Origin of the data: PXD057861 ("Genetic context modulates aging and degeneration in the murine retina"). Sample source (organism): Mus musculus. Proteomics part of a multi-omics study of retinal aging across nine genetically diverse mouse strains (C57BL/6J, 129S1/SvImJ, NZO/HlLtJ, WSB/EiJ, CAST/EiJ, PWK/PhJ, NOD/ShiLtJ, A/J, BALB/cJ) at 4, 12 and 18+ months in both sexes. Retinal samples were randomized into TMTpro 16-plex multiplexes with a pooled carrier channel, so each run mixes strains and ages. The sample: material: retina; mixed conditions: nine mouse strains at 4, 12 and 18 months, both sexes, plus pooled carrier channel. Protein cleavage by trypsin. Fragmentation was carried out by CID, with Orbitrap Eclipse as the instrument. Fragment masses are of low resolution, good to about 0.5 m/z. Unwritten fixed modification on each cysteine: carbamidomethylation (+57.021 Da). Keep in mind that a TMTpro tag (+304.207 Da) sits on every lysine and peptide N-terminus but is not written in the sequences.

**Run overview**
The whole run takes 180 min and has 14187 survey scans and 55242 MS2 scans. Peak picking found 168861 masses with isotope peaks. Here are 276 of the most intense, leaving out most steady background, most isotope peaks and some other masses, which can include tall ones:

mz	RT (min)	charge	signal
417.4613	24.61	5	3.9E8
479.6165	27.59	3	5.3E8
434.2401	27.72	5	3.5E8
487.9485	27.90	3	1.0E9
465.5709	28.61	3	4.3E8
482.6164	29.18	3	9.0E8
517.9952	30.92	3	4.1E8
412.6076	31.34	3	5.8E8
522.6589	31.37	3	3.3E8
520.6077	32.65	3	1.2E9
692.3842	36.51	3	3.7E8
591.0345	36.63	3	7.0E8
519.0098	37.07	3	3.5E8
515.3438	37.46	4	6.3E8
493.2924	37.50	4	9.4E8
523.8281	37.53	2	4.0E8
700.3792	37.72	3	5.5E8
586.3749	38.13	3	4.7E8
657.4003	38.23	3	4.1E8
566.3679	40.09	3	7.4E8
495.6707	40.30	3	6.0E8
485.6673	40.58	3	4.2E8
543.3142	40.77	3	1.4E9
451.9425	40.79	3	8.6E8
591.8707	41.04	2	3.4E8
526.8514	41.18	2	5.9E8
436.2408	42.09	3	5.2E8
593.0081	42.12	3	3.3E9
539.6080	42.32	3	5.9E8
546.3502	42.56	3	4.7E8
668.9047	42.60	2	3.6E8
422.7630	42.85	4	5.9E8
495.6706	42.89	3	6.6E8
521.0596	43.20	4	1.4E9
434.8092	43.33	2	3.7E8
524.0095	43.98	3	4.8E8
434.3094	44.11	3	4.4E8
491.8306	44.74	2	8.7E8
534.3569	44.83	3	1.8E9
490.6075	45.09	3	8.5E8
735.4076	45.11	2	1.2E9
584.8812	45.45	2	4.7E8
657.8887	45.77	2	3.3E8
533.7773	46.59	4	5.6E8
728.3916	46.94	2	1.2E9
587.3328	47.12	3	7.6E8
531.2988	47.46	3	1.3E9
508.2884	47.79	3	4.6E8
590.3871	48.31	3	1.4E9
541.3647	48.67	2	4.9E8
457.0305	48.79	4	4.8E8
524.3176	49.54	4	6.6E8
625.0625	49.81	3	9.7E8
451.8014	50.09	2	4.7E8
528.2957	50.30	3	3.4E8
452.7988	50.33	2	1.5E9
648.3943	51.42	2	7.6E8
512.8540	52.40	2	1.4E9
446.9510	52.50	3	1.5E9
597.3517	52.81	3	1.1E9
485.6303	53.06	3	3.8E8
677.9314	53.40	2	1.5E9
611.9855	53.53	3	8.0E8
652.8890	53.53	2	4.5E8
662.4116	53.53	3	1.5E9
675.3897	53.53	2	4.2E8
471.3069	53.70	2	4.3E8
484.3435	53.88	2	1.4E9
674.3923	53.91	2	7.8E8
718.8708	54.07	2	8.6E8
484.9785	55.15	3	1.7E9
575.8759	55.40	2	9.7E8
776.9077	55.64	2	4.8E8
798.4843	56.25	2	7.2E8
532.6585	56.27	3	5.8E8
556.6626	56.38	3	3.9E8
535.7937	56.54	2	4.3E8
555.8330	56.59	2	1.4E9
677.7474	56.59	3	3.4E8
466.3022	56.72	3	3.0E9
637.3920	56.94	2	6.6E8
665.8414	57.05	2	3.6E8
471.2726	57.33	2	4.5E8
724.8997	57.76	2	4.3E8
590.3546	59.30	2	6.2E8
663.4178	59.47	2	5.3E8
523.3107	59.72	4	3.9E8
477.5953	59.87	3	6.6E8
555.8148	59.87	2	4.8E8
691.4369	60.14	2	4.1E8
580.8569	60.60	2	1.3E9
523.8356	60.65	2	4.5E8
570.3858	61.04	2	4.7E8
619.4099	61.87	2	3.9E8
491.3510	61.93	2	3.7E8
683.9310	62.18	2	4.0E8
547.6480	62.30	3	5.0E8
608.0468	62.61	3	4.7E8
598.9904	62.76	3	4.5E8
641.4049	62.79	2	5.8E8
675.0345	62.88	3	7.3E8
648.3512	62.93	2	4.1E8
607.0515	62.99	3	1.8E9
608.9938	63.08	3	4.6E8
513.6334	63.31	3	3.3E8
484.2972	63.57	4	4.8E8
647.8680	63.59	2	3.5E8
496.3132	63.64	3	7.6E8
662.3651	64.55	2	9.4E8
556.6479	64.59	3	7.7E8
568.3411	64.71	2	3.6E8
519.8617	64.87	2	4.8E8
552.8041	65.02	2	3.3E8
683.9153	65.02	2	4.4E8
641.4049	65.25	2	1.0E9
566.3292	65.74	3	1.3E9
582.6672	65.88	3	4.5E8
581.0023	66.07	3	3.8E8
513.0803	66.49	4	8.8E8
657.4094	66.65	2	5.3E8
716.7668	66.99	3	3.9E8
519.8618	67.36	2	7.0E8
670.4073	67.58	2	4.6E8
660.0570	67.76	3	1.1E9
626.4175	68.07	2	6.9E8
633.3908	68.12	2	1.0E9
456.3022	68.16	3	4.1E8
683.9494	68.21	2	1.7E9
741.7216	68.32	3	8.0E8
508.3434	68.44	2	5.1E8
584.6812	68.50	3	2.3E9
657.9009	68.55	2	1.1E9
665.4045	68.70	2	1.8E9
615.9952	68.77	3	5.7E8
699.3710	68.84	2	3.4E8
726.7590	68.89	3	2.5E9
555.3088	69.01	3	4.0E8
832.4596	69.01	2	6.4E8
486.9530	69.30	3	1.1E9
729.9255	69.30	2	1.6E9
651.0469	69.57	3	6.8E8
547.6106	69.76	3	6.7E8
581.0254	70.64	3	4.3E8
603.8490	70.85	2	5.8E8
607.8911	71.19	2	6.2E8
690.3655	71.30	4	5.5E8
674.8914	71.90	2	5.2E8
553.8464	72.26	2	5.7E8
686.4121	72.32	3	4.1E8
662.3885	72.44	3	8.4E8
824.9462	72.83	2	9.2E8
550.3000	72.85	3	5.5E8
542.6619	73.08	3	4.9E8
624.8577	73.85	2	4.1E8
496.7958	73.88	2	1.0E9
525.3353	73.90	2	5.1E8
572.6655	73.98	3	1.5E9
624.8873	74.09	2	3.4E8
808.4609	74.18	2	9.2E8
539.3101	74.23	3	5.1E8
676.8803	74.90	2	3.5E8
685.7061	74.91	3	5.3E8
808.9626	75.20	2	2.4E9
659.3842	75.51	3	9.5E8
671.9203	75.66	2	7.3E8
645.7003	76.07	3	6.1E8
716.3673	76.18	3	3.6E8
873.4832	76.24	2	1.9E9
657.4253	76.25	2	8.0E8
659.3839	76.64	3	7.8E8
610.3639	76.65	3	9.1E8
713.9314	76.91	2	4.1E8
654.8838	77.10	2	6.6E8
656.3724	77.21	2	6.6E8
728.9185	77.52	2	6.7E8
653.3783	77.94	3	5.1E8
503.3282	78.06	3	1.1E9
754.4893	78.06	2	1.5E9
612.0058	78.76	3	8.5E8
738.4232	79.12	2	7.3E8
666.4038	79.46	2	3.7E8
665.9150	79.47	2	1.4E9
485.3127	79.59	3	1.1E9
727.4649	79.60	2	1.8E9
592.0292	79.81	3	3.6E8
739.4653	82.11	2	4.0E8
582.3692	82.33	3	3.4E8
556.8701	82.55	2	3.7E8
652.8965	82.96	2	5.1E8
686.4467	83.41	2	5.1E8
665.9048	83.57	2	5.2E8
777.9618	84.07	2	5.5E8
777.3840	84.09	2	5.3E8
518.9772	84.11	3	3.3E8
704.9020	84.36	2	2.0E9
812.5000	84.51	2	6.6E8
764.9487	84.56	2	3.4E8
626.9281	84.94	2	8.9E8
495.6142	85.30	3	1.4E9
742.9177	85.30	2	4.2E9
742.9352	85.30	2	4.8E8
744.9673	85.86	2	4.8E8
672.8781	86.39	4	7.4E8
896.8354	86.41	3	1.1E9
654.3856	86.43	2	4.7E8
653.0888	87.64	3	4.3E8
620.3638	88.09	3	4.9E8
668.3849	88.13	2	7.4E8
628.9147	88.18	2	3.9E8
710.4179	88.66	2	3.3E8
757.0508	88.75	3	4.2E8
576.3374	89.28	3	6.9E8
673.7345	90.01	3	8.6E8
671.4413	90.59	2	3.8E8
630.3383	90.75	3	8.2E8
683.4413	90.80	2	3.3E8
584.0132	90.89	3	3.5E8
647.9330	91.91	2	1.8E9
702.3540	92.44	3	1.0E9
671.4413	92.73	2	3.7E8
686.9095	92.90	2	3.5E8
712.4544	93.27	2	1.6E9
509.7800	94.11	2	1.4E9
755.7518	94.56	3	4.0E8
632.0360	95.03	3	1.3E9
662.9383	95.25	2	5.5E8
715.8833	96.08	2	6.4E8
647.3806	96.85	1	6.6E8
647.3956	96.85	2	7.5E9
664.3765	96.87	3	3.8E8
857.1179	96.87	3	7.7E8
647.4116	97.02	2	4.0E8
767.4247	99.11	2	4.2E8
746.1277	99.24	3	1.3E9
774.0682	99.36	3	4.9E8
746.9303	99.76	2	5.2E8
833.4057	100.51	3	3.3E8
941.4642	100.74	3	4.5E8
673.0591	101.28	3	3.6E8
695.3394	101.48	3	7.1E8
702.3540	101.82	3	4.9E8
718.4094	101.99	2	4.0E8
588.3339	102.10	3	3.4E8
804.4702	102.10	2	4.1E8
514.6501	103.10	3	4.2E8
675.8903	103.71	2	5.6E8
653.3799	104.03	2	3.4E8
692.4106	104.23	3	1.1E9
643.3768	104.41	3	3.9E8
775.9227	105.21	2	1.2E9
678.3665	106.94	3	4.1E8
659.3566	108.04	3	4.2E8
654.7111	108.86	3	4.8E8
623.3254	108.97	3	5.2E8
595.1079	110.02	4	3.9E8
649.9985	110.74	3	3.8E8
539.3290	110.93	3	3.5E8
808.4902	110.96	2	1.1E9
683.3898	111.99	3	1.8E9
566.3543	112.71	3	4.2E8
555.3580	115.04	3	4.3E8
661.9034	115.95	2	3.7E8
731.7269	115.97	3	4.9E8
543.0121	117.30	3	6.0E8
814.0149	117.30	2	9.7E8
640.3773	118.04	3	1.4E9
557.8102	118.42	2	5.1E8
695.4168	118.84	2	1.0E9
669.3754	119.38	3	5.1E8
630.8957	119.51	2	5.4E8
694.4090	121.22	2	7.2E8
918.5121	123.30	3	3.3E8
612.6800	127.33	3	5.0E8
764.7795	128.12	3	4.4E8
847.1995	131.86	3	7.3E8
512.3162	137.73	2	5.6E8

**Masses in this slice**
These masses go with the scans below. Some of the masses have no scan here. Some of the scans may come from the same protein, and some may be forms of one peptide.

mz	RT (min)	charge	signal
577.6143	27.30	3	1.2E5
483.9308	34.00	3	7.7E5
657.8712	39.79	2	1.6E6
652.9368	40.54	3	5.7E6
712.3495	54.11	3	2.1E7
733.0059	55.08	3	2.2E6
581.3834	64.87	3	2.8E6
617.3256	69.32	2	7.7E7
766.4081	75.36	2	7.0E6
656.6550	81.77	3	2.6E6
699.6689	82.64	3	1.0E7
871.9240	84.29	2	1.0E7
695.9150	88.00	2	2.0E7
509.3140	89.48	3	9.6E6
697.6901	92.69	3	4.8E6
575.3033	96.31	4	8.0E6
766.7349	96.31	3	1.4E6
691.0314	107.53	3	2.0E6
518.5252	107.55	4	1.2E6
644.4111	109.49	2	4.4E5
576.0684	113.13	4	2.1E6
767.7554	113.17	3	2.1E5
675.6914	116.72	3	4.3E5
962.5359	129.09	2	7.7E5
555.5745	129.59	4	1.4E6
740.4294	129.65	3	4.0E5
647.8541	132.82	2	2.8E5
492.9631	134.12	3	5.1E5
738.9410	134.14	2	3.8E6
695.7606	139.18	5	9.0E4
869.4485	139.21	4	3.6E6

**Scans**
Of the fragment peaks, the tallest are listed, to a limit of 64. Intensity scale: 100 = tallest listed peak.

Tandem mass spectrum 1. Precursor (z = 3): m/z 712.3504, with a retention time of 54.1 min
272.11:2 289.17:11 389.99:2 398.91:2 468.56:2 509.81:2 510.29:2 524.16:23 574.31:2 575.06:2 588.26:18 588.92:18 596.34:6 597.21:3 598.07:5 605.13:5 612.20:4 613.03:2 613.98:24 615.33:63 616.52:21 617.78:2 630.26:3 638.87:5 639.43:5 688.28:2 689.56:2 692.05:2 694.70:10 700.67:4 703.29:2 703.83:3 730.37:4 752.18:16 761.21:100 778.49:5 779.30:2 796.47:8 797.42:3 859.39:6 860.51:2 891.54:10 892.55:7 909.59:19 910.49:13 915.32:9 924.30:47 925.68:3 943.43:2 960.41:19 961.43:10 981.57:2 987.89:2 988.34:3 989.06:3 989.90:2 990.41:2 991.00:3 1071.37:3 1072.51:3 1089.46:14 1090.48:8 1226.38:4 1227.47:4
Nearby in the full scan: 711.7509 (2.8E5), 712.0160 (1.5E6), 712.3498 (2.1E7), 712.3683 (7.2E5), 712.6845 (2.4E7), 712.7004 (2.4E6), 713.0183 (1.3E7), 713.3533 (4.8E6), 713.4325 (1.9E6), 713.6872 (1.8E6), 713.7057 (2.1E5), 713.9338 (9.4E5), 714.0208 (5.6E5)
Peptide: YQLSIHETEDPNDNR
Confidence in the match: 99%
From: Sodium/potassium-transporting ATPase subunit alpha-3 (Atp1a3, Q6PIC6)
Assignments:
272.11: y2-NH3
289.17: y2
524.16: b6^2
588.26: b7^2
596.34: b2
613.98: y10^2
615.33: y5
616.52: y5 13C
638.87: b8^2
694.70: b9-H2O^2 or b9-NH3^2
703.29: b9^2
730.37: y6
752.18: b10-H2O^2
761.21: b10^2
778.49: b4-H2O
779.30: b4-H2O 13C
796.47: b4
797.42: b4 13C
859.39: y7
860.51: y7 13C
891.54: b5-H2O
909.59: b5
910.49: b5 13C
915.32: b13-H2O^2 or b13-NH3^2
924.30: b13^2
960.41: y8
961.43: y8 13C
1089.46: y9
1090.48: y9 13C
1226.38: y10
1227.47: y10 13C

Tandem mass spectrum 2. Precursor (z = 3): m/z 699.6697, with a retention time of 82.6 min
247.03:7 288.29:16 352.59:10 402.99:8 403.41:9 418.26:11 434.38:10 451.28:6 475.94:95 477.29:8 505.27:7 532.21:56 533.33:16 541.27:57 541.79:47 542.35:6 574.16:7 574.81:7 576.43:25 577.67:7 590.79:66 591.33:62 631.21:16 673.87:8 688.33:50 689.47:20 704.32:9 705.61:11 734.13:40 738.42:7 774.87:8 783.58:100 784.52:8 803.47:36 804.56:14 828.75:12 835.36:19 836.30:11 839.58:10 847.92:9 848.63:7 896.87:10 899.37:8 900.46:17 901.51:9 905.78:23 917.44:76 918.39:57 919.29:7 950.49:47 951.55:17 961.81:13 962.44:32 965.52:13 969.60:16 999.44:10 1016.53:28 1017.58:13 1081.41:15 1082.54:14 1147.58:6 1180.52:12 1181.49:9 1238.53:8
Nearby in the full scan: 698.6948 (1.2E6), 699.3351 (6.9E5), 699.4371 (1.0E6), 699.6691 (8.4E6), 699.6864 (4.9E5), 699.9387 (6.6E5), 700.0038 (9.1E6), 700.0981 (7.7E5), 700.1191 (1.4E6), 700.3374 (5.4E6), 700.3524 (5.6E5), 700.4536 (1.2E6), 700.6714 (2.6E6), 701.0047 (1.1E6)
Peptide: EAAQMDMVNDGVEDLR
Confidence in the match: 99%
From: Glutathione S-transferase P 1 (Gstp1, P19157)
Assignments:
288.29: y2
403.41: y3
434.38: b1
475.94: b6^2
477.29: a2
505.27: b2
532.21: y4
533.33: y4 13C
541.27: b7^2
574.16: y10^2
576.43: b3
590.79: b8^2
631.21: y5
688.33: y6
689.47: y6 13C
704.32: b4
705.61: b10^2
734.13: b11^2
783.58: b12^2
803.47: y7
804.56: y7 13C
835.36: b5
836.30: b5 13C
847.92: b13^2
900.46: y8-NH3
901.51: y8-NH3 13C
905.78: b14^2
917.44: y8
950.49: b6
951.55: b6 13C
962.44: b15^2
999.44: y9-NH3
1016.53: y9
1017.58: y9 13C
1081.41: b7
1147.58: y10
1180.52: b8
1181.49: b8 13C

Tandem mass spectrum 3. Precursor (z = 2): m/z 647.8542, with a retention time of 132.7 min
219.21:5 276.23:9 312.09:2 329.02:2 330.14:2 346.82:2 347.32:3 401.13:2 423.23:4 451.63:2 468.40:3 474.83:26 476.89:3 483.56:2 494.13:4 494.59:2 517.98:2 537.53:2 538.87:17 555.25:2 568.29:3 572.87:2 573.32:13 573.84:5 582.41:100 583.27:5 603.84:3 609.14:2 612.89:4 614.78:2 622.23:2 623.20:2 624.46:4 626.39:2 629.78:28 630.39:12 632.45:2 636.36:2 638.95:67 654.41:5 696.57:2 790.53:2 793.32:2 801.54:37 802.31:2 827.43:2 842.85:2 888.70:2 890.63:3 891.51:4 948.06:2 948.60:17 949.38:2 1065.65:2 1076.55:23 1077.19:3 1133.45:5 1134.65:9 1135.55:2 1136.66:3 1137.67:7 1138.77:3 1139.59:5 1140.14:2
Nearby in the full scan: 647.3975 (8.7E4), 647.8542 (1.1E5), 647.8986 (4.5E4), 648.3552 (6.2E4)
Peptide: YSVFFQSL
Confidence in the match: 99%
From: 26S proteasome non-ATPase regulatory subunit 6 (Psmd6, Q99JI4)
Assignments:
219.21: y2
347.32: y3
468.40: b1
555.25: b2
626.39: a3
636.36: b3-H2O
638.95: precursor-H2O^2
654.41: b3
801.54: b4
827.43: y7
948.60: b5
1076.55: b6

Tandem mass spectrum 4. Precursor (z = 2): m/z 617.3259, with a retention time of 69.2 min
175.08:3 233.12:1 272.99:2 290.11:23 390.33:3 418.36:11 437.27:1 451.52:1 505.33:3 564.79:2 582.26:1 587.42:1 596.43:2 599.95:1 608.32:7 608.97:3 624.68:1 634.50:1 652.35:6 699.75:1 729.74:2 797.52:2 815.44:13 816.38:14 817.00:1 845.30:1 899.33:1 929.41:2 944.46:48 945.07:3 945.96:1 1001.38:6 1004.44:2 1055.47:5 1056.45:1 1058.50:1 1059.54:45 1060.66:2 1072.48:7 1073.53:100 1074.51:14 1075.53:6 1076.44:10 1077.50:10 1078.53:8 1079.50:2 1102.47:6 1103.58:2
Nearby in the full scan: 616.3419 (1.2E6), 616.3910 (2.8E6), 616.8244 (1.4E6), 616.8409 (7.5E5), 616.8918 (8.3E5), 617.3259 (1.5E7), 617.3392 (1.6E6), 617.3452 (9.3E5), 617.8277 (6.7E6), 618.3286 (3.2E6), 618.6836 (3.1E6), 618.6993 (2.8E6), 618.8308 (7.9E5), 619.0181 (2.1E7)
Peptide: ISFYEDR
Confidence in the match: 99%
From: Gamma-crystallin S (Crygs, O35486)
Assignments:
175.08: y1
272.99: y2-NH3
290.11: y2
390.33: a1
418.36: b1
505.33: b2
608.32: precursor-H2O^2
652.35: b3
815.44: b4
816.38: y6
944.46: b5
1059.54: b6
1060.66: b6 13C

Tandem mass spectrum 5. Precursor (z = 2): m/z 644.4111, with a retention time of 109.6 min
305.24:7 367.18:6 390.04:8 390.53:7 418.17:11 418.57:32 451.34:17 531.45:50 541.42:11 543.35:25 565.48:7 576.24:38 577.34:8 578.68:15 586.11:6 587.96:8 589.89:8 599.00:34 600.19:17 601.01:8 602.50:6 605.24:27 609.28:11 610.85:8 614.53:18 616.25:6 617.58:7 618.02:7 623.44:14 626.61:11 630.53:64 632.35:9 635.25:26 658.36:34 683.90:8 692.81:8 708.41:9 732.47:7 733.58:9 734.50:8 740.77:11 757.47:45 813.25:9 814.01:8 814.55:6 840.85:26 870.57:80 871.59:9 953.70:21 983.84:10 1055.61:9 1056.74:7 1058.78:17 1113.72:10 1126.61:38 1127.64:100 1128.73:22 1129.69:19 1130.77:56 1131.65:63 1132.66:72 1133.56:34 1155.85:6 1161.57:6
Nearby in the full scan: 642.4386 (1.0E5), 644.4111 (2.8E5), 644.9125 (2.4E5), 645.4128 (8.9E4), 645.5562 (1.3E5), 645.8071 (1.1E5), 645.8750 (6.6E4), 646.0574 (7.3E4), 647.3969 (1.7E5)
Peptide: LIVPLLCR
Confidence in the match: 99%
From: S1 RNA-binding domain-containing protein 1 (Srbd1, Q497V5)
Assignments:
531.45: b2
543.35: y4-H2O
602.50: a3
630.53: b3
658.36: y5
757.47: y6
870.57: y7
871.59: y7 13C
953.70: b6
1113.72: b7

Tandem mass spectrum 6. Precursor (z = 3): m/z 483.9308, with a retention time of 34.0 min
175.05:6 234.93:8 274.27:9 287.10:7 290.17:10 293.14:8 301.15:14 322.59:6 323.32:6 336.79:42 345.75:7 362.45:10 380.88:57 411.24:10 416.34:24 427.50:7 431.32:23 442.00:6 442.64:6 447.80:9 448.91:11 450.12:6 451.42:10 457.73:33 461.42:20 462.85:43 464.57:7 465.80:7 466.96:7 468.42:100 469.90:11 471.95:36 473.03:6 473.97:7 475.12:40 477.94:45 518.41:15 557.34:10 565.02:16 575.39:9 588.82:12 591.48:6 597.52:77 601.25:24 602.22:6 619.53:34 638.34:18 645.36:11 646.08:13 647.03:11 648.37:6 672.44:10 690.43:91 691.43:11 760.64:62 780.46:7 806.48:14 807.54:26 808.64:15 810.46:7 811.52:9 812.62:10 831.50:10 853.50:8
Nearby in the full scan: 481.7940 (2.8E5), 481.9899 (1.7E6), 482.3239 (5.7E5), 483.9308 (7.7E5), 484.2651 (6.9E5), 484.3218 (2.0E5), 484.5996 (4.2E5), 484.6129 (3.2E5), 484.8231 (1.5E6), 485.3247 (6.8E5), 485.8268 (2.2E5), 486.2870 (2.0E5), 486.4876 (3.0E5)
Peptide: GVGTAYEGHVR
Confidence in the match: 99%
From: Serine/threonine-protein kinase MRCK alpha (Cdc42bpa, Q3UU96)
Assignments:
234.93: y4^2
274.27: y2
336.79: b5-H2O^2
345.75: b5^2
362.45: b1
380.88: y6^2
411.24: y3
416.34: y7^2
427.50: b6^2
451.42: y4-NH3
461.42: b2
468.42: y4
518.41: b3
588.82: b9^2
591.48: a4
597.52: y5
619.53: b4
638.34: b10^2
690.43: b5
691.43: b5 13C
760.64: y6
831.50: y7
853.50: b6

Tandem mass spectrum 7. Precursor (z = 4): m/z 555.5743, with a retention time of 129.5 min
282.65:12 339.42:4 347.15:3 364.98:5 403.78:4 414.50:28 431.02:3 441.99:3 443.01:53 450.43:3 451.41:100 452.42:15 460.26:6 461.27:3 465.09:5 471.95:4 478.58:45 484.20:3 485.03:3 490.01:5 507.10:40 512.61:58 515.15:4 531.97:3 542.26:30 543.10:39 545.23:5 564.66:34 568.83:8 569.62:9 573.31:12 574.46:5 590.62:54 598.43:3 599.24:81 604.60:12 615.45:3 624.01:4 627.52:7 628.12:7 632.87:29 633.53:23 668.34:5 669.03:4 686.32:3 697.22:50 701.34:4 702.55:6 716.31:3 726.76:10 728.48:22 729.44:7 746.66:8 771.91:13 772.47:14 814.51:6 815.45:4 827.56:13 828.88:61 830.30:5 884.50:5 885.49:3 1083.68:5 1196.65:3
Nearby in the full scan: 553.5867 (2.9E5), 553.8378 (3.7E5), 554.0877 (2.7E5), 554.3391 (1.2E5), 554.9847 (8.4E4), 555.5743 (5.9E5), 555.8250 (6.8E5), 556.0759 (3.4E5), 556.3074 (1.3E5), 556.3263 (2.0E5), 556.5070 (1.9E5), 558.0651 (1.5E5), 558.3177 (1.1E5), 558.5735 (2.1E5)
Peptide: YFLVGAGAIGCELLK
Confidence in the match: 99%
From: Ubiquitin-like modifier-activating enzyme 1 (Uba1, Q02053) (or a close relative)
Assignments:
282.65: y2^2
339.42: y3^2
414.50: b4^2
443.01: b5^2
451.41: y1
452.42: y1 13C
478.58: b6^2
507.10: b7^2
512.61: y6^2
542.26: b8^2
564.66: y2
568.83: y7^2
599.24: b9^2
604.60: y8^2
615.45: b2
627.52: b10^2
632.87: y9^2
697.22: y11^2
728.48: b3
729.44: b3 13C
746.66: y12^2
771.91: b12^2
827.56: b4
828.88: b13^2
884.50: b5
885.49: b5 13C
1083.68: b8
1196.65: b9

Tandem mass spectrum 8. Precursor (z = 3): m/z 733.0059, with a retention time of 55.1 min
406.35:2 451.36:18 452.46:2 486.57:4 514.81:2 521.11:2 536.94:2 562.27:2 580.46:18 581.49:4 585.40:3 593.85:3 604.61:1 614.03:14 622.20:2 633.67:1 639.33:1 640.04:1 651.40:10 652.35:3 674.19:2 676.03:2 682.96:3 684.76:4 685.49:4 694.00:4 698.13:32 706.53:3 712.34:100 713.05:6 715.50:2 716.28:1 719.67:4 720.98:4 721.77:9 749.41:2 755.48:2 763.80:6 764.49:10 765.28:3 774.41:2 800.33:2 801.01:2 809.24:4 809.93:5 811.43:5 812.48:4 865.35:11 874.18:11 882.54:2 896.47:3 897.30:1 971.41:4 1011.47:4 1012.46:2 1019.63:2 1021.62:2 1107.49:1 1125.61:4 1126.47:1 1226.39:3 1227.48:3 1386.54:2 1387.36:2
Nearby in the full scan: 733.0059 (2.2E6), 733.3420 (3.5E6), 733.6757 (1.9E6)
Peptide: EGEEFDNTCCAEK
Confidence in the match: 99%
From: Potassium voltage-gated channel subfamily B member 1 (Kcnb1, Q03717)
Assignments:
451.36: y1
452.46: y1 13C
580.46: y2
581.49: y2 13C
593.85: y7^2
614.03: b8^2
651.40: y3
652.35: y3 13C
684.76: b9-H2O^2
694.00: b9^2
749.41: b4
809.24: b11^2
811.43: y4
874.18: b12^2
896.47: b5
897.30: b5 13C
971.41: y5
1011.47: b6
1012.46: b6 13C
1125.61: b7
1126.47: b7 13C
1386.54: b9

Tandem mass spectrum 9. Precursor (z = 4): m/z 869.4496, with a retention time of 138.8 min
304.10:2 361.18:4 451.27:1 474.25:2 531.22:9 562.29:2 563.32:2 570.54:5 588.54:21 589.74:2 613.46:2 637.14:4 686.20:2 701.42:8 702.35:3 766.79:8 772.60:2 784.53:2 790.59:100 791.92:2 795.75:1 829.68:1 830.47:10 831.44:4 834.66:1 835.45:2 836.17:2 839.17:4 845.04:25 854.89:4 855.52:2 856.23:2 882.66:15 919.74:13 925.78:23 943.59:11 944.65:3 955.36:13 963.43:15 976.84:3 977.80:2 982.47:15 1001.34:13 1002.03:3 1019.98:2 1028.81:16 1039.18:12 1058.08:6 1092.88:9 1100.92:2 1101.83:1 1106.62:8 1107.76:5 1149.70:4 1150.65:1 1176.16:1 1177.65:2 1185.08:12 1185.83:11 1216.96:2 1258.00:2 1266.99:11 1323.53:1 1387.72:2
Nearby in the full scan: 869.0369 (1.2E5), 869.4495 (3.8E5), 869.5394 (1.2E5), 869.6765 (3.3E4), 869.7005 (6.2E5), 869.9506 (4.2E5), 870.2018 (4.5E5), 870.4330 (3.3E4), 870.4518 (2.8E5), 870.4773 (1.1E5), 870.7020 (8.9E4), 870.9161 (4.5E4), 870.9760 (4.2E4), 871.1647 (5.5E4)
Peptide: EQPLDEEMKEAFQNAYLELGGLGER
Confidence in the match: 99%
From: Sodium/potassium-transporting ATPase subunit alpha-3 (Atp1a3, Q6PIC6)
Assignments:
361.18: y3
474.25: y4
531.22: y5
562.29: b2
701.42: y7
702.35: y7 13C
772.60: b4
790.59: b15^3
830.47: y8
831.44: y8 13C
854.89: b9^2
919.74: b10^2
943.59: y9
944.65: y9 13C
955.36: b11^2
1028.81: b12^2
1092.88: b13^2
1106.62: y10
1107.76: y10 13C
1149.70: b14^2
1185.08: b15^2
1266.99: b16^2

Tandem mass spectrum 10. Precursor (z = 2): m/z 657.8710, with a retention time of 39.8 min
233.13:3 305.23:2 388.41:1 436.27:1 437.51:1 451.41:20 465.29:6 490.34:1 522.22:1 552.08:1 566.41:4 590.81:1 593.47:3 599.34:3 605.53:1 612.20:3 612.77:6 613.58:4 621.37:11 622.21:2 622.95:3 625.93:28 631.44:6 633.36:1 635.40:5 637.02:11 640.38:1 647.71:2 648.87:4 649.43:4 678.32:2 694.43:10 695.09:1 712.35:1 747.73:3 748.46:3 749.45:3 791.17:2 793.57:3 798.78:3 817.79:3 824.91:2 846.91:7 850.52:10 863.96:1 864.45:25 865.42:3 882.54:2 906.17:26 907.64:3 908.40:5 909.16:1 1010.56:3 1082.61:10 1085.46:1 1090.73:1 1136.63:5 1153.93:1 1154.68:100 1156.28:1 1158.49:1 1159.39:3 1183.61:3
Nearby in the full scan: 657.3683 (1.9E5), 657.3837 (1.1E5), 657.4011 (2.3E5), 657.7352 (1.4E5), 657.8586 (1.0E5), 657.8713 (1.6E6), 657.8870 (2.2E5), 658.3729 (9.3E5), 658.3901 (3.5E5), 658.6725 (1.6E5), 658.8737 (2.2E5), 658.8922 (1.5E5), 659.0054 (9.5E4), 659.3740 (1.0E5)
Peptide: CGGVDAK
Confidence in the match: 70%
Not ruled out: CGGVADK, 10%
From: Vesicle-associated membrane protein 4 (Vamp4, A0A0A6YY66), if the peptide is right
Assignments for the first candidate:
451.41: y1
465.29: b1
648.87: precursor-H2O^2
678.32: b4
793.57: y5
850.52: y6
864.45: b6
865.42: b6 13C

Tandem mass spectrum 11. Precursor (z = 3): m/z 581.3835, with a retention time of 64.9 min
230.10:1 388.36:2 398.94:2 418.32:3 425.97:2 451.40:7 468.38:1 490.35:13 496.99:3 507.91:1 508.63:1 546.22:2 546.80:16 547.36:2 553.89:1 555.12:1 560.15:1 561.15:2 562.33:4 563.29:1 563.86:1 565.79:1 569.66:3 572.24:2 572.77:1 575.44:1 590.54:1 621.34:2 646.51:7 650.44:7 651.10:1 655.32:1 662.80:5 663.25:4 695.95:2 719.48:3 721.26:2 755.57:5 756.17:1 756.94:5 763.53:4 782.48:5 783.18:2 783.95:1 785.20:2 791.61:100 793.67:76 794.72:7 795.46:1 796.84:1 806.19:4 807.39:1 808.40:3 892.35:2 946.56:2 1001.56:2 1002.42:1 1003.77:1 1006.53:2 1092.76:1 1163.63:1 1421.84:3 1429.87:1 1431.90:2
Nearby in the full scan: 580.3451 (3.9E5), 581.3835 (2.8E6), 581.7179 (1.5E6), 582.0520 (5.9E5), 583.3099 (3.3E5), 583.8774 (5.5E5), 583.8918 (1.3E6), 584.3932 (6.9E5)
Peptide: LKELAQK
Confidence in the match: 90%
Not ruled out: LIKEAAGK, 5%
From: Sperm-associated antigen 7 (Spag7, Q7TNE3)
Assignments for the first candidate:
418.32: b1
425.97: b2^2
451.40: y1
490.35: b3^2
546.80: b4^2
562.33: y2-NH3
563.29: y2-NH3 13C
646.51: b6^2
650.44: y3
662.80: y6^2
763.53: y4

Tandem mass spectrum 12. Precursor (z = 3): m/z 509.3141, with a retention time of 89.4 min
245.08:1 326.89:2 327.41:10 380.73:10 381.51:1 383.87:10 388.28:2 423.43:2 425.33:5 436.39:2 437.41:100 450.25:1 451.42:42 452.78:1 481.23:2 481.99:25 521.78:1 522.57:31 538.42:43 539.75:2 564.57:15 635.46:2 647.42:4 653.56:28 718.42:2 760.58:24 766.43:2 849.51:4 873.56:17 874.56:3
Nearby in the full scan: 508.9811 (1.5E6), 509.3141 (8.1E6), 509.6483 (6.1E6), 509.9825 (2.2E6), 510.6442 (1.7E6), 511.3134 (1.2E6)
Peptide: VDQIIMAK
Confidence in the match: 90%
Assignments:
327.41: y3^2
380.73: b4^2
383.87: y4^2
437.41: b5^2
451.42: y1
522.57: y2
538.42: b7^2
647.42: b3
653.56: y3
760.58: b4
873.56: b5
874.56: b5 13C

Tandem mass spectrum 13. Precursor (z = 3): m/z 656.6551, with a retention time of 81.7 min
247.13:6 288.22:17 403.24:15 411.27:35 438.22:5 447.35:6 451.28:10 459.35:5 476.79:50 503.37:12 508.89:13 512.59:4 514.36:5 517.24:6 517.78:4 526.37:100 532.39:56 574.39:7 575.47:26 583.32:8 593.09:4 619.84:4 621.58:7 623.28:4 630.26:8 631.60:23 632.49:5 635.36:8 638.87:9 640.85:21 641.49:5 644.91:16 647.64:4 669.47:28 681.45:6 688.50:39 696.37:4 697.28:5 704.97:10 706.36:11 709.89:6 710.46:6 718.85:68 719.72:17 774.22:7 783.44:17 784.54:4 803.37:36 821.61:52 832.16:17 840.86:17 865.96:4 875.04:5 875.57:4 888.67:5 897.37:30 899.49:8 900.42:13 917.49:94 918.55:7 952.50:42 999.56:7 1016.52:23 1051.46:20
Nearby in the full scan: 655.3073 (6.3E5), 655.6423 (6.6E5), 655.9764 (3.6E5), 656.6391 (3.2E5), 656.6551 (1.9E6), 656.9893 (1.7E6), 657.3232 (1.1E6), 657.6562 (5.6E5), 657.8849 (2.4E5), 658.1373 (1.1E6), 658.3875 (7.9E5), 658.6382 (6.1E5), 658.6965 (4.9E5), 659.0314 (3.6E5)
Compared with scan 2, the neutral mass is about 129.04 Da lighter. The peaks in common include that scan's y2, y3, y4, y6, y7, y8 and y9. Shifted by that mass, divided by the ion's charge: that scan's b3 to 447.35 (b2 here), b4 to 575.47 (b3 here), b5 to 706.36 (b4 here), b6 to 821.61 (b5 here), b6^2 to 411.27 (b5^2 here).
Peptide: AAQMDMVNDGVEDLR
Confidence in the match: 99%
From: Glutathione S-transferase P 1 (Gstp1, P19157)
Assignments:
288.22: y2
403.24: y3
411.27: b5^2
447.35: b2
459.35: y8^2
476.79: b6^2
508.89: y9^2
514.36: y4-H2O
526.37: b7^2
532.39: y4
575.47: b3
583.32: b8^2
640.85: b9^2
669.47: b10^2
688.50: y6
697.28: y12^2
706.36: b4
709.89: b11-H2O^2
718.85: b11^2
783.44: b12^2
803.37: y7
821.61: b5
832.16: b13-H2O^2
840.86: b13^2
897.37: b14^2
899.49: y8-H2O
900.42: y8-NH3
917.49: y8
918.55: y8 13C
952.50: b6
999.56: y9-NH3
1016.52: y9
1051.46: b7

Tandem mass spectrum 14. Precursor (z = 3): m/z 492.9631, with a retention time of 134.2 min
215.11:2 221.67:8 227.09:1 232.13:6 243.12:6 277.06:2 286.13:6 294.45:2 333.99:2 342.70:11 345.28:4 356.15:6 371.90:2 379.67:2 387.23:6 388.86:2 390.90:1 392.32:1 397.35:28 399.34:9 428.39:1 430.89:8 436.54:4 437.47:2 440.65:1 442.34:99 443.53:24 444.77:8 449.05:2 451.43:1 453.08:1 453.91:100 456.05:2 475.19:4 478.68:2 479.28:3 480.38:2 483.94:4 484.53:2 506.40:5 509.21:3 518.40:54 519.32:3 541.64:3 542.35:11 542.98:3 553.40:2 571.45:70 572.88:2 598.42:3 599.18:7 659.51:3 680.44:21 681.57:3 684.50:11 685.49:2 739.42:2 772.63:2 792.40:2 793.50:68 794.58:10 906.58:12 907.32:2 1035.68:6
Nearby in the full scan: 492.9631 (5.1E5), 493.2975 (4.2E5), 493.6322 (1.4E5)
Peptide: FLDLLEPLGR
Confidence in the match: 99%
From: Spectrin beta chain, erythrocytic (Sptb, P15508)
Assignments:
215.11: y2-NH3
221.67: y4^2
232.13: y2
286.13: y5^2
342.70: y6^2
345.28: y3
397.35: b4^2
399.34: y7^2
442.34: y4
443.53: y4 13C
453.91: b5^2
518.40: b6^2
553.40: y5-H2O
571.45: y5
680.44: b3
681.57: b3 13C
684.50: y6
685.49: y6 13C
793.50: b4
794.58: b4 13C
906.58: b5
1035.68: b6

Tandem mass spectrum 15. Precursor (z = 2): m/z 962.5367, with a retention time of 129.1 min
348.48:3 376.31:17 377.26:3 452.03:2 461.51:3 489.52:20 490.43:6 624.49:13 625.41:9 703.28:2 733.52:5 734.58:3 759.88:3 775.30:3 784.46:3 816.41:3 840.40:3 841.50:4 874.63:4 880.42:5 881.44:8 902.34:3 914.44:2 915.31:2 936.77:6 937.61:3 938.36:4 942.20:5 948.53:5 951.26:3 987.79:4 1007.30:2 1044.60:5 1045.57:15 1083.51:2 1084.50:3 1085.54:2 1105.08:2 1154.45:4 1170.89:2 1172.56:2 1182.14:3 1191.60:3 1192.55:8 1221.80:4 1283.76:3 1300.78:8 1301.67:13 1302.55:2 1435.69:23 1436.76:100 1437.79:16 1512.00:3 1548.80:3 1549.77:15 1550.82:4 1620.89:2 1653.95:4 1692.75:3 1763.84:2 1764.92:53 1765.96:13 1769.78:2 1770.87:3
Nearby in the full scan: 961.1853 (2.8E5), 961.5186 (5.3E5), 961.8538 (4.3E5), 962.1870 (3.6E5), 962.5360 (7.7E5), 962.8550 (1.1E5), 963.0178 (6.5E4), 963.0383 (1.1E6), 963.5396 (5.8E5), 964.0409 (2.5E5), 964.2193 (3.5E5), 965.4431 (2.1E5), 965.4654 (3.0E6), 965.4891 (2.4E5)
Peptide: ALPFFGFSEPLAAPR
Confidence in the match: 99%
From: Ubiquitin-like modifier-activating enzyme 1 (Uba1, Q02053)
Assignments:
376.31: b1
461.51: a2
489.52: b2
490.43: b2 13C
624.49: y6
733.52: b4
937.61: b6
1044.60: y10
1191.60: y11
1283.76: b9-NH3
1300.78: b9
1435.69: y13
1548.80: y14

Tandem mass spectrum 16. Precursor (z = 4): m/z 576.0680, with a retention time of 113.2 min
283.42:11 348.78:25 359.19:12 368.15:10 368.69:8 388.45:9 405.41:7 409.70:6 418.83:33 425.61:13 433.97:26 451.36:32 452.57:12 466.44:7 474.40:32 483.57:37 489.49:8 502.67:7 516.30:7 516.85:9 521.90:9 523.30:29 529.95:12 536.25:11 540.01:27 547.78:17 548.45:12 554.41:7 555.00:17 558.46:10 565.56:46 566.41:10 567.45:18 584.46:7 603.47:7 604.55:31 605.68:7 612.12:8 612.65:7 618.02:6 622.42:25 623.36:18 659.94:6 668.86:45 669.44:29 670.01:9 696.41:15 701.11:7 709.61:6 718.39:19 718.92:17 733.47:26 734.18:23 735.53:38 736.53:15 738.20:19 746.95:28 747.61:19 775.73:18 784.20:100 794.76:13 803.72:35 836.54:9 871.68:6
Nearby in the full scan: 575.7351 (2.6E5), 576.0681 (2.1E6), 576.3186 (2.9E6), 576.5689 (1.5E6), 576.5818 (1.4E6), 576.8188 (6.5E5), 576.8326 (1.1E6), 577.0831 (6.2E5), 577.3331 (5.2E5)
Peptide: SETITEEELVGLMNK
Confidence in the match: 99%
From: Carbonyl reductase [NADPH] 1 (Cbr1, P48758)
Assignments:
283.42: y2^2
405.41: y4^2
433.97: y5^2
451.36: y1
483.57: y6^2 or b6^2
540.01: y7^2
547.78: b7^2
565.56: y2
566.41: y2 13C
603.47: b8-H2O^2
604.55: y8^2
612.65: b8^2
622.42: b3
668.86: y9^2 or b9^2
696.41: y3
709.61: b10-H2O^2
733.47: y10^2
735.53: b4
736.53: b4 13C
746.95: b11^2
784.20: y11^2
803.72: b12^2
836.54: b5

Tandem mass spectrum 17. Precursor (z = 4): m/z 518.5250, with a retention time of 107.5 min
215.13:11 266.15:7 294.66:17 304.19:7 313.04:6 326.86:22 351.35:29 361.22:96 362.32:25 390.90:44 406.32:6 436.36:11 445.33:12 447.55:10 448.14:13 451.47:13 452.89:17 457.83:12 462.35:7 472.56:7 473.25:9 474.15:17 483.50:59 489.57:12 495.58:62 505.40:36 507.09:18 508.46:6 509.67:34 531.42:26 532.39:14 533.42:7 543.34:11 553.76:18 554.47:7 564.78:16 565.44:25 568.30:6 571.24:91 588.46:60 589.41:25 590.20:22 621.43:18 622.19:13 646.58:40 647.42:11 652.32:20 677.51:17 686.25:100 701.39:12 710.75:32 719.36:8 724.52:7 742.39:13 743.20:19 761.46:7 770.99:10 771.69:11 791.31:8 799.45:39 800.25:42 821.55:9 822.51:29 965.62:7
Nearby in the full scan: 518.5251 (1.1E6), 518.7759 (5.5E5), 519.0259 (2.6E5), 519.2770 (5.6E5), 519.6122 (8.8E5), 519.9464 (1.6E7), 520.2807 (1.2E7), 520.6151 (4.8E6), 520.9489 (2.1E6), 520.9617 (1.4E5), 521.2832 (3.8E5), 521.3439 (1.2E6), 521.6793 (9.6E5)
Compared with scan 9, this peptide measures about 1403.70 Da lighter. The peaks in common include that scan's y3, y5 and y7. Moved by the same mass, divided by the ion's charge: scan 9's b15^2 to 483.50 (b6^2 here).
Peptide: EAFQNAYLELGGLGER
Confidence in the match: 99%
From: Sodium/potassium-transporting ATPase subunit alpha-3 (Atp1a3, Q6PIC6)
Assignments:
266.15: y5^2
304.19: y2
351.35: y7^2
361.22: y3
362.32: y3 13C
406.32: a1
472.56: y9^2
483.50: b6^2
505.40: b2
531.42: y5
553.76: y10^2
588.46: y6
621.43: b8^2
646.58: y12^2
652.32: b3
686.25: b9^2
701.39: y7
710.75: y13^2
742.39: b10^2
770.99: b11^2
799.45: b12^2
965.62: b6

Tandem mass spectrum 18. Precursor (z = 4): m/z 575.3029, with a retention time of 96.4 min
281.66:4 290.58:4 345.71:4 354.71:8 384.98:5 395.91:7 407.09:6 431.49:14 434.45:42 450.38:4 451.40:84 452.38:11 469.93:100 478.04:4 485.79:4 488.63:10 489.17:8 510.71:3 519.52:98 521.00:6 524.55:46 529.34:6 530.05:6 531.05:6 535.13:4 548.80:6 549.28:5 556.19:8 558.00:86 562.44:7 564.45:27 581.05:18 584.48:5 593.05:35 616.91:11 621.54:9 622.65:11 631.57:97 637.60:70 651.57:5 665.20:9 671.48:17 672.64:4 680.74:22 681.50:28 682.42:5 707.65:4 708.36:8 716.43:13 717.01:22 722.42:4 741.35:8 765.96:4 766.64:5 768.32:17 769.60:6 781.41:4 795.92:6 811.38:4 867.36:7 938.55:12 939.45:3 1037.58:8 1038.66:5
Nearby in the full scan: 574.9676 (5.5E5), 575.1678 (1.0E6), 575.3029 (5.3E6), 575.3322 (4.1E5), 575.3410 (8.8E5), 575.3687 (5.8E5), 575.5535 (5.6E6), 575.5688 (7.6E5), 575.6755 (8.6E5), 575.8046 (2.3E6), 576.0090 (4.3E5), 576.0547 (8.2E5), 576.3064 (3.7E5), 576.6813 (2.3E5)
Peptide: YDGQVAVFGSDFQEK
Confidence in the match: 99%
From: Ubiquitin-like modifier-activating enzyme 1 (Uba1, Q02053)
Assignments:
354.71: y3^2
434.45: b5^2 or y1-NH3
451.40: y1
452.38: y1 13C
469.93: b6^2
519.52: b7^2
558.00: y7^2
562.44: y2-H2O
593.05: b8^2
621.54: b9^2
631.57: y8^2
665.20: b10^2
680.74: y9^2
708.36: y3
716.43: y10^2
722.42: b11^2
765.96: y11^2
768.32: b4
795.92: b12^2
867.36: b5
938.55: b6
939.45: b6 13C
1037.58: b7
1038.66: b7 13C

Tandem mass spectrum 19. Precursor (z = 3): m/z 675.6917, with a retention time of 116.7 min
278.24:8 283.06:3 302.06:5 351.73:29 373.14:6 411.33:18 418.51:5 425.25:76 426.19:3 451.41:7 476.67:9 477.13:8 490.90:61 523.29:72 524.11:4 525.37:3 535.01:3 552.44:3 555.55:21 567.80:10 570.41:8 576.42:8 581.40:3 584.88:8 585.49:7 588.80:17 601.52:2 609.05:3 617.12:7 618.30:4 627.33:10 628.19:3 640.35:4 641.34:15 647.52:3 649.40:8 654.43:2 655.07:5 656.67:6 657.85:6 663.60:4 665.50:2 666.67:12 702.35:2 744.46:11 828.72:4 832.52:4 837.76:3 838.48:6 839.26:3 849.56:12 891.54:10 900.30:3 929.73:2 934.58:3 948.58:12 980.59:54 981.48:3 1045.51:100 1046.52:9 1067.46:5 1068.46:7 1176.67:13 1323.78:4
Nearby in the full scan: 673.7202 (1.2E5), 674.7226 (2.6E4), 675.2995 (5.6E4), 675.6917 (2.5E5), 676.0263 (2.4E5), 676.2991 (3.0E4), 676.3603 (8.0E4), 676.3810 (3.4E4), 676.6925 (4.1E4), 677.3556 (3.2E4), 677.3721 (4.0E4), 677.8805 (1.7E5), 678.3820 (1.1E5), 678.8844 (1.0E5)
Peptide: LHFFMPGFAPLTAQGS
Confidence in the match: 99%
From: Tubulin beta-1 chain (Tubb1, A2AQ07)
Assignments:
278.24: b2^2
351.73: b3^2
418.51: b1
425.25: b4^2
490.90: b5^2
555.55: b2
567.80: b7^2
576.42: y6
641.34: b8^2
702.35: b3
744.46: y8
849.56: b4
891.54: y9
948.58: y10
980.59: b5
981.48: b5 13C
1045.51: y11
1046.52: y11 13C
1176.67: y12
1323.78: y13

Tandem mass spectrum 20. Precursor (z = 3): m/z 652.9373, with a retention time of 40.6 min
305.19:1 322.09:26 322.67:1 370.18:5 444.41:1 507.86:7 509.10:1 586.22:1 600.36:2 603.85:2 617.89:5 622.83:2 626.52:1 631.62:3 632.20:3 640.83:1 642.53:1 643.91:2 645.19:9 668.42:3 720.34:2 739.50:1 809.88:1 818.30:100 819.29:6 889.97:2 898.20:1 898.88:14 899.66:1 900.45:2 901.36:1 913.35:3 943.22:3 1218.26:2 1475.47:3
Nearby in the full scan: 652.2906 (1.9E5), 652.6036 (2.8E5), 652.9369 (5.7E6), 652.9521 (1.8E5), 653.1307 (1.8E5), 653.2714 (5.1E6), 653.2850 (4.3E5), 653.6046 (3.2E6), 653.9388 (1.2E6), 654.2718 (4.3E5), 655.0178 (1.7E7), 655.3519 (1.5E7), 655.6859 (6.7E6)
Peptide: RYDCDCDCADFR
Confidence in the match: 99%
From: Gamma-crystallin S (Crygs, O35486)
Assignments:
322.09: y2
370.18: b3^2
507.86: b5^2
645.19: b7^2
668.42: y5
818.30: b10^2
943.22: y7
1218.26: y9

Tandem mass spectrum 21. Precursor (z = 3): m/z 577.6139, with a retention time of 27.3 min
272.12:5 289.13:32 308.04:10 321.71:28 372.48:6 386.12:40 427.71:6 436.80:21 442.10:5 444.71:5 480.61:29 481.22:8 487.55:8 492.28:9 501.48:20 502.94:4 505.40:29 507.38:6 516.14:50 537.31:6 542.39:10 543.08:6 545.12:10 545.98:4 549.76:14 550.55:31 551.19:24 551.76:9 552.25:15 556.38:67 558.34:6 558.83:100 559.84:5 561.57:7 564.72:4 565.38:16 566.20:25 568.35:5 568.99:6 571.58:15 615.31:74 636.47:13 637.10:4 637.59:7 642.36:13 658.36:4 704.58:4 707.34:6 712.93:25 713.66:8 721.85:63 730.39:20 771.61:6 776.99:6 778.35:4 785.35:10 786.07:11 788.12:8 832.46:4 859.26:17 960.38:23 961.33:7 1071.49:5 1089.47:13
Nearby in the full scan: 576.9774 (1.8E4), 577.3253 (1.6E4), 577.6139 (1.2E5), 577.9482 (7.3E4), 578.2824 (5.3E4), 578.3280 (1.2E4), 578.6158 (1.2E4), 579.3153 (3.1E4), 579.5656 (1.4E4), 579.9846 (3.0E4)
Relative to scan 1, the neutral mass is about 404.21 Da lighter. The peaks in common include that scan's y2, y5, y6, y7, y8 and y9. Moved by the same mass, divided by the ion's charge: that scan's b5 to 505.40 (b2 here), b6^2 to 321.71 (b3^2 here), b7^2 to 386.12 (b4^2 here), b8^2 to 436.80 (b5^2 here), b9^2 to 501.48 (b6^2 here).
Peptide: SIHETEDPNDNR
Confidence in the match: 99%
From: Sodium/potassium-transporting ATPase subunit alpha-3 (Atp1a3, Q6PIC6)
Assignments:
272.12: y2-NH3
289.13: y2
321.71: b3^2
386.12: b4^2
436.80: b5^2
480.61: y8^2
492.28: b6-H2O^2
501.48: b6^2
505.40: b2
545.12: y9^2
549.76: b7-H2O^2
558.83: b7^2
571.58: precursor-H2O^3
615.31: y5
642.36: b3
712.93: b10-H2O^2
721.85: b10^2
730.39: y6
859.26: y7
960.38: y8
961.33: y8 13C
1089.47: y9

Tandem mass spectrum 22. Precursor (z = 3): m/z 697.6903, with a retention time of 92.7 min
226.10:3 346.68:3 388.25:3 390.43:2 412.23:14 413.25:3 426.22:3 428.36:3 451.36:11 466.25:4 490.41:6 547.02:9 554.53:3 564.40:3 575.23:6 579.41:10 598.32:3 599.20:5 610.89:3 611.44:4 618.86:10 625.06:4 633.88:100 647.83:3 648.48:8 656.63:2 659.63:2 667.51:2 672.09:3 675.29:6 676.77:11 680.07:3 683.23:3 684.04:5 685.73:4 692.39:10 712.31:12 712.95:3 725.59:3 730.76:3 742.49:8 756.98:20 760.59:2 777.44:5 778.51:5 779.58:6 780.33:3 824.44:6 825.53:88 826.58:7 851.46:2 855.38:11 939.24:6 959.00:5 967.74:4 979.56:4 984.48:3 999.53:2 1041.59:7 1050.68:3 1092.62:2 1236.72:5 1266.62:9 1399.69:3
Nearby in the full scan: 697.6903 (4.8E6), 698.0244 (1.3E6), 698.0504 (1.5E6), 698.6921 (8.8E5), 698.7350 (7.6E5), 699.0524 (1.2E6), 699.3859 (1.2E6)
Peptide: MYILPQGEYPEYQR
Confidence in the match: 99%
From: Gamma-crystallin S (Crygs, O35486)
Assignments:
466.25: y3
554.53: b7^2
618.86: b8^2
633.88: y10^2
692.39: y5
712.31: b3
825.53: b4
826.58: b4 13C
855.38: y6
959.00: b13^2
984.48: y7
1041.59: y8
1050.68: b6
1236.72: b8
1266.62: y10
1399.69: b9

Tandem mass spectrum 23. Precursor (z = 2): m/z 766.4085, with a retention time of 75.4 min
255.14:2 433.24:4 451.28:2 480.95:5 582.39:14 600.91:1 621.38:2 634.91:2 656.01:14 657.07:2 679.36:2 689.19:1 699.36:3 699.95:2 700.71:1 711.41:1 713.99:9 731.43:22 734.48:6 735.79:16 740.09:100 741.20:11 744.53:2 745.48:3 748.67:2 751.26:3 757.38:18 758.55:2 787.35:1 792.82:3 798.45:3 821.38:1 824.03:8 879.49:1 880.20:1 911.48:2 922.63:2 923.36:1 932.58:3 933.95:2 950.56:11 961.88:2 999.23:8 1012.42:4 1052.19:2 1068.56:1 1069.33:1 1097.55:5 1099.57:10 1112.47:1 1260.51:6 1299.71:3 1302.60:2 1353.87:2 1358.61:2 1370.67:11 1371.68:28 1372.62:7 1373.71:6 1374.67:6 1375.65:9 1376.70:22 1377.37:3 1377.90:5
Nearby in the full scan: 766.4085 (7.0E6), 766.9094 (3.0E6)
Peptide: QSTLSEFYPR
Confidence in the match: 99%
From: V-type proton ATPase subunit B, brain isoform (Atp6v1b2, P62814)
Assignments:
433.24: b1
582.39: y4
734.48: b4
757.38: precursor-H2O^2
798.45: y6
911.48: y7
932.58: b6-H2O
950.56: b6
1012.42: y8
1097.55: b7
1099.57: y9
1260.51: b8

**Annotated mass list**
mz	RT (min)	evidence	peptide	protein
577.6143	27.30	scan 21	SIHETEDPNDNR	Atp1a3
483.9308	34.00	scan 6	GVGTAYEGHVR	Cdc42bpa
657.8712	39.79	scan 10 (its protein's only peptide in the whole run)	CGGVDAK (uncertain)	Vamp4, if the peptide is right (rests on one peptide)
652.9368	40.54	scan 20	RYDCDCDCADFR	Crygs
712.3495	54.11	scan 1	YQLSIHETEDPNDNR	Atp1a3
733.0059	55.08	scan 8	EGEEFDNTCCAEK	Kcnb1
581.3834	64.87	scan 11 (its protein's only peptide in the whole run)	LKELAQK	Spag7 (rests on one peptide)
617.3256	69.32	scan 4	ISFYEDR	Crygs
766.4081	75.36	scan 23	QSTLSEFYPR	Atp6v1b2
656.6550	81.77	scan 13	AAQMDMVNDGVEDLR	Gstp1
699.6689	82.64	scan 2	EAAQMDMVNDGVEDLR	Gstp1
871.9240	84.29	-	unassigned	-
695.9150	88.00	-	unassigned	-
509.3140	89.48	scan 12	VDQIIMAK	-
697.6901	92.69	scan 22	MYILPQGEYPEYQR	Crygs
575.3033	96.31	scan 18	YDGQVAVFGSDFQEK	Uba1
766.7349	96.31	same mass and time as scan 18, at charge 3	YDGQVAVFGSDFQEK	Uba1
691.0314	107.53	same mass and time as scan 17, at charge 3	EAFQNAYLELGGLGER	Atp1a3
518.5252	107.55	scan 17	EAFQNAYLELGGLGER	Atp1a3
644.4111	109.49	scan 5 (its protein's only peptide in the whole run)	LIVPLLCR	Srbd1 (rests on one peptide)
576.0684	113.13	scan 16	SETITEEELVGLMNK	Cbr1
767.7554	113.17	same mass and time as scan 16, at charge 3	SETITEEELVGLMNK	Cbr1
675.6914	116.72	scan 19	LHFFMPGFAPLTAQGS	Tubb1
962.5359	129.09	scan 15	ALPFFGFSEPLAAPR	Uba1
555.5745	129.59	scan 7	YFLVGAGAIGCELLK	Uba1 (or a close relative)
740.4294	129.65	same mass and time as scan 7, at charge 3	YFLVGAGAIGCELLK	Uba1 (or a close relative)
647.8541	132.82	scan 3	YSVFFQSL	Psmd6
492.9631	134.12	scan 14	FLDLLEPLGR	Sptb
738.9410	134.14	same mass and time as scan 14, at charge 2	FLDLLEPLGR	Sptb
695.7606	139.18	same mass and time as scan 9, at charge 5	EQPLDEEMKEAFQNAYLELGGLGER	Atp1a3
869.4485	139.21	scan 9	EQPLDEEMKEAFQNAYLELGGLGER	Atp1a3

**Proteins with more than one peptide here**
- Scans 1, 9, 17 and 21: 4 peptides of Sodium/potassium-transporting ATPase subunit alpha-3 (Atp1a3, Q6PIC6). These scans cover residues 478-492 and 517-541 of its 1013 residues.
- Scans 2 and 13: 2 peptides of Glutathione S-transferase P 1 (Gstp1, P19157). These scans cover residues 86-101 of its 210 residues.
- Scans 4, 20 and 22: 3 peptides of Gamma-crystallin S (Crygs, O35486). These scans cover residues 8-14, 20-31 and 59-72 of its 178 residues.
- Scans 7, 15 and 18: 3 peptides of Ubiquitin-like modifier-activating enzyme 1 (Uba1, Q02053). These scans cover residues 451-465, 471-485 and 930-944 of its 1058 residues. 1 of the peptides could also come from a close relative.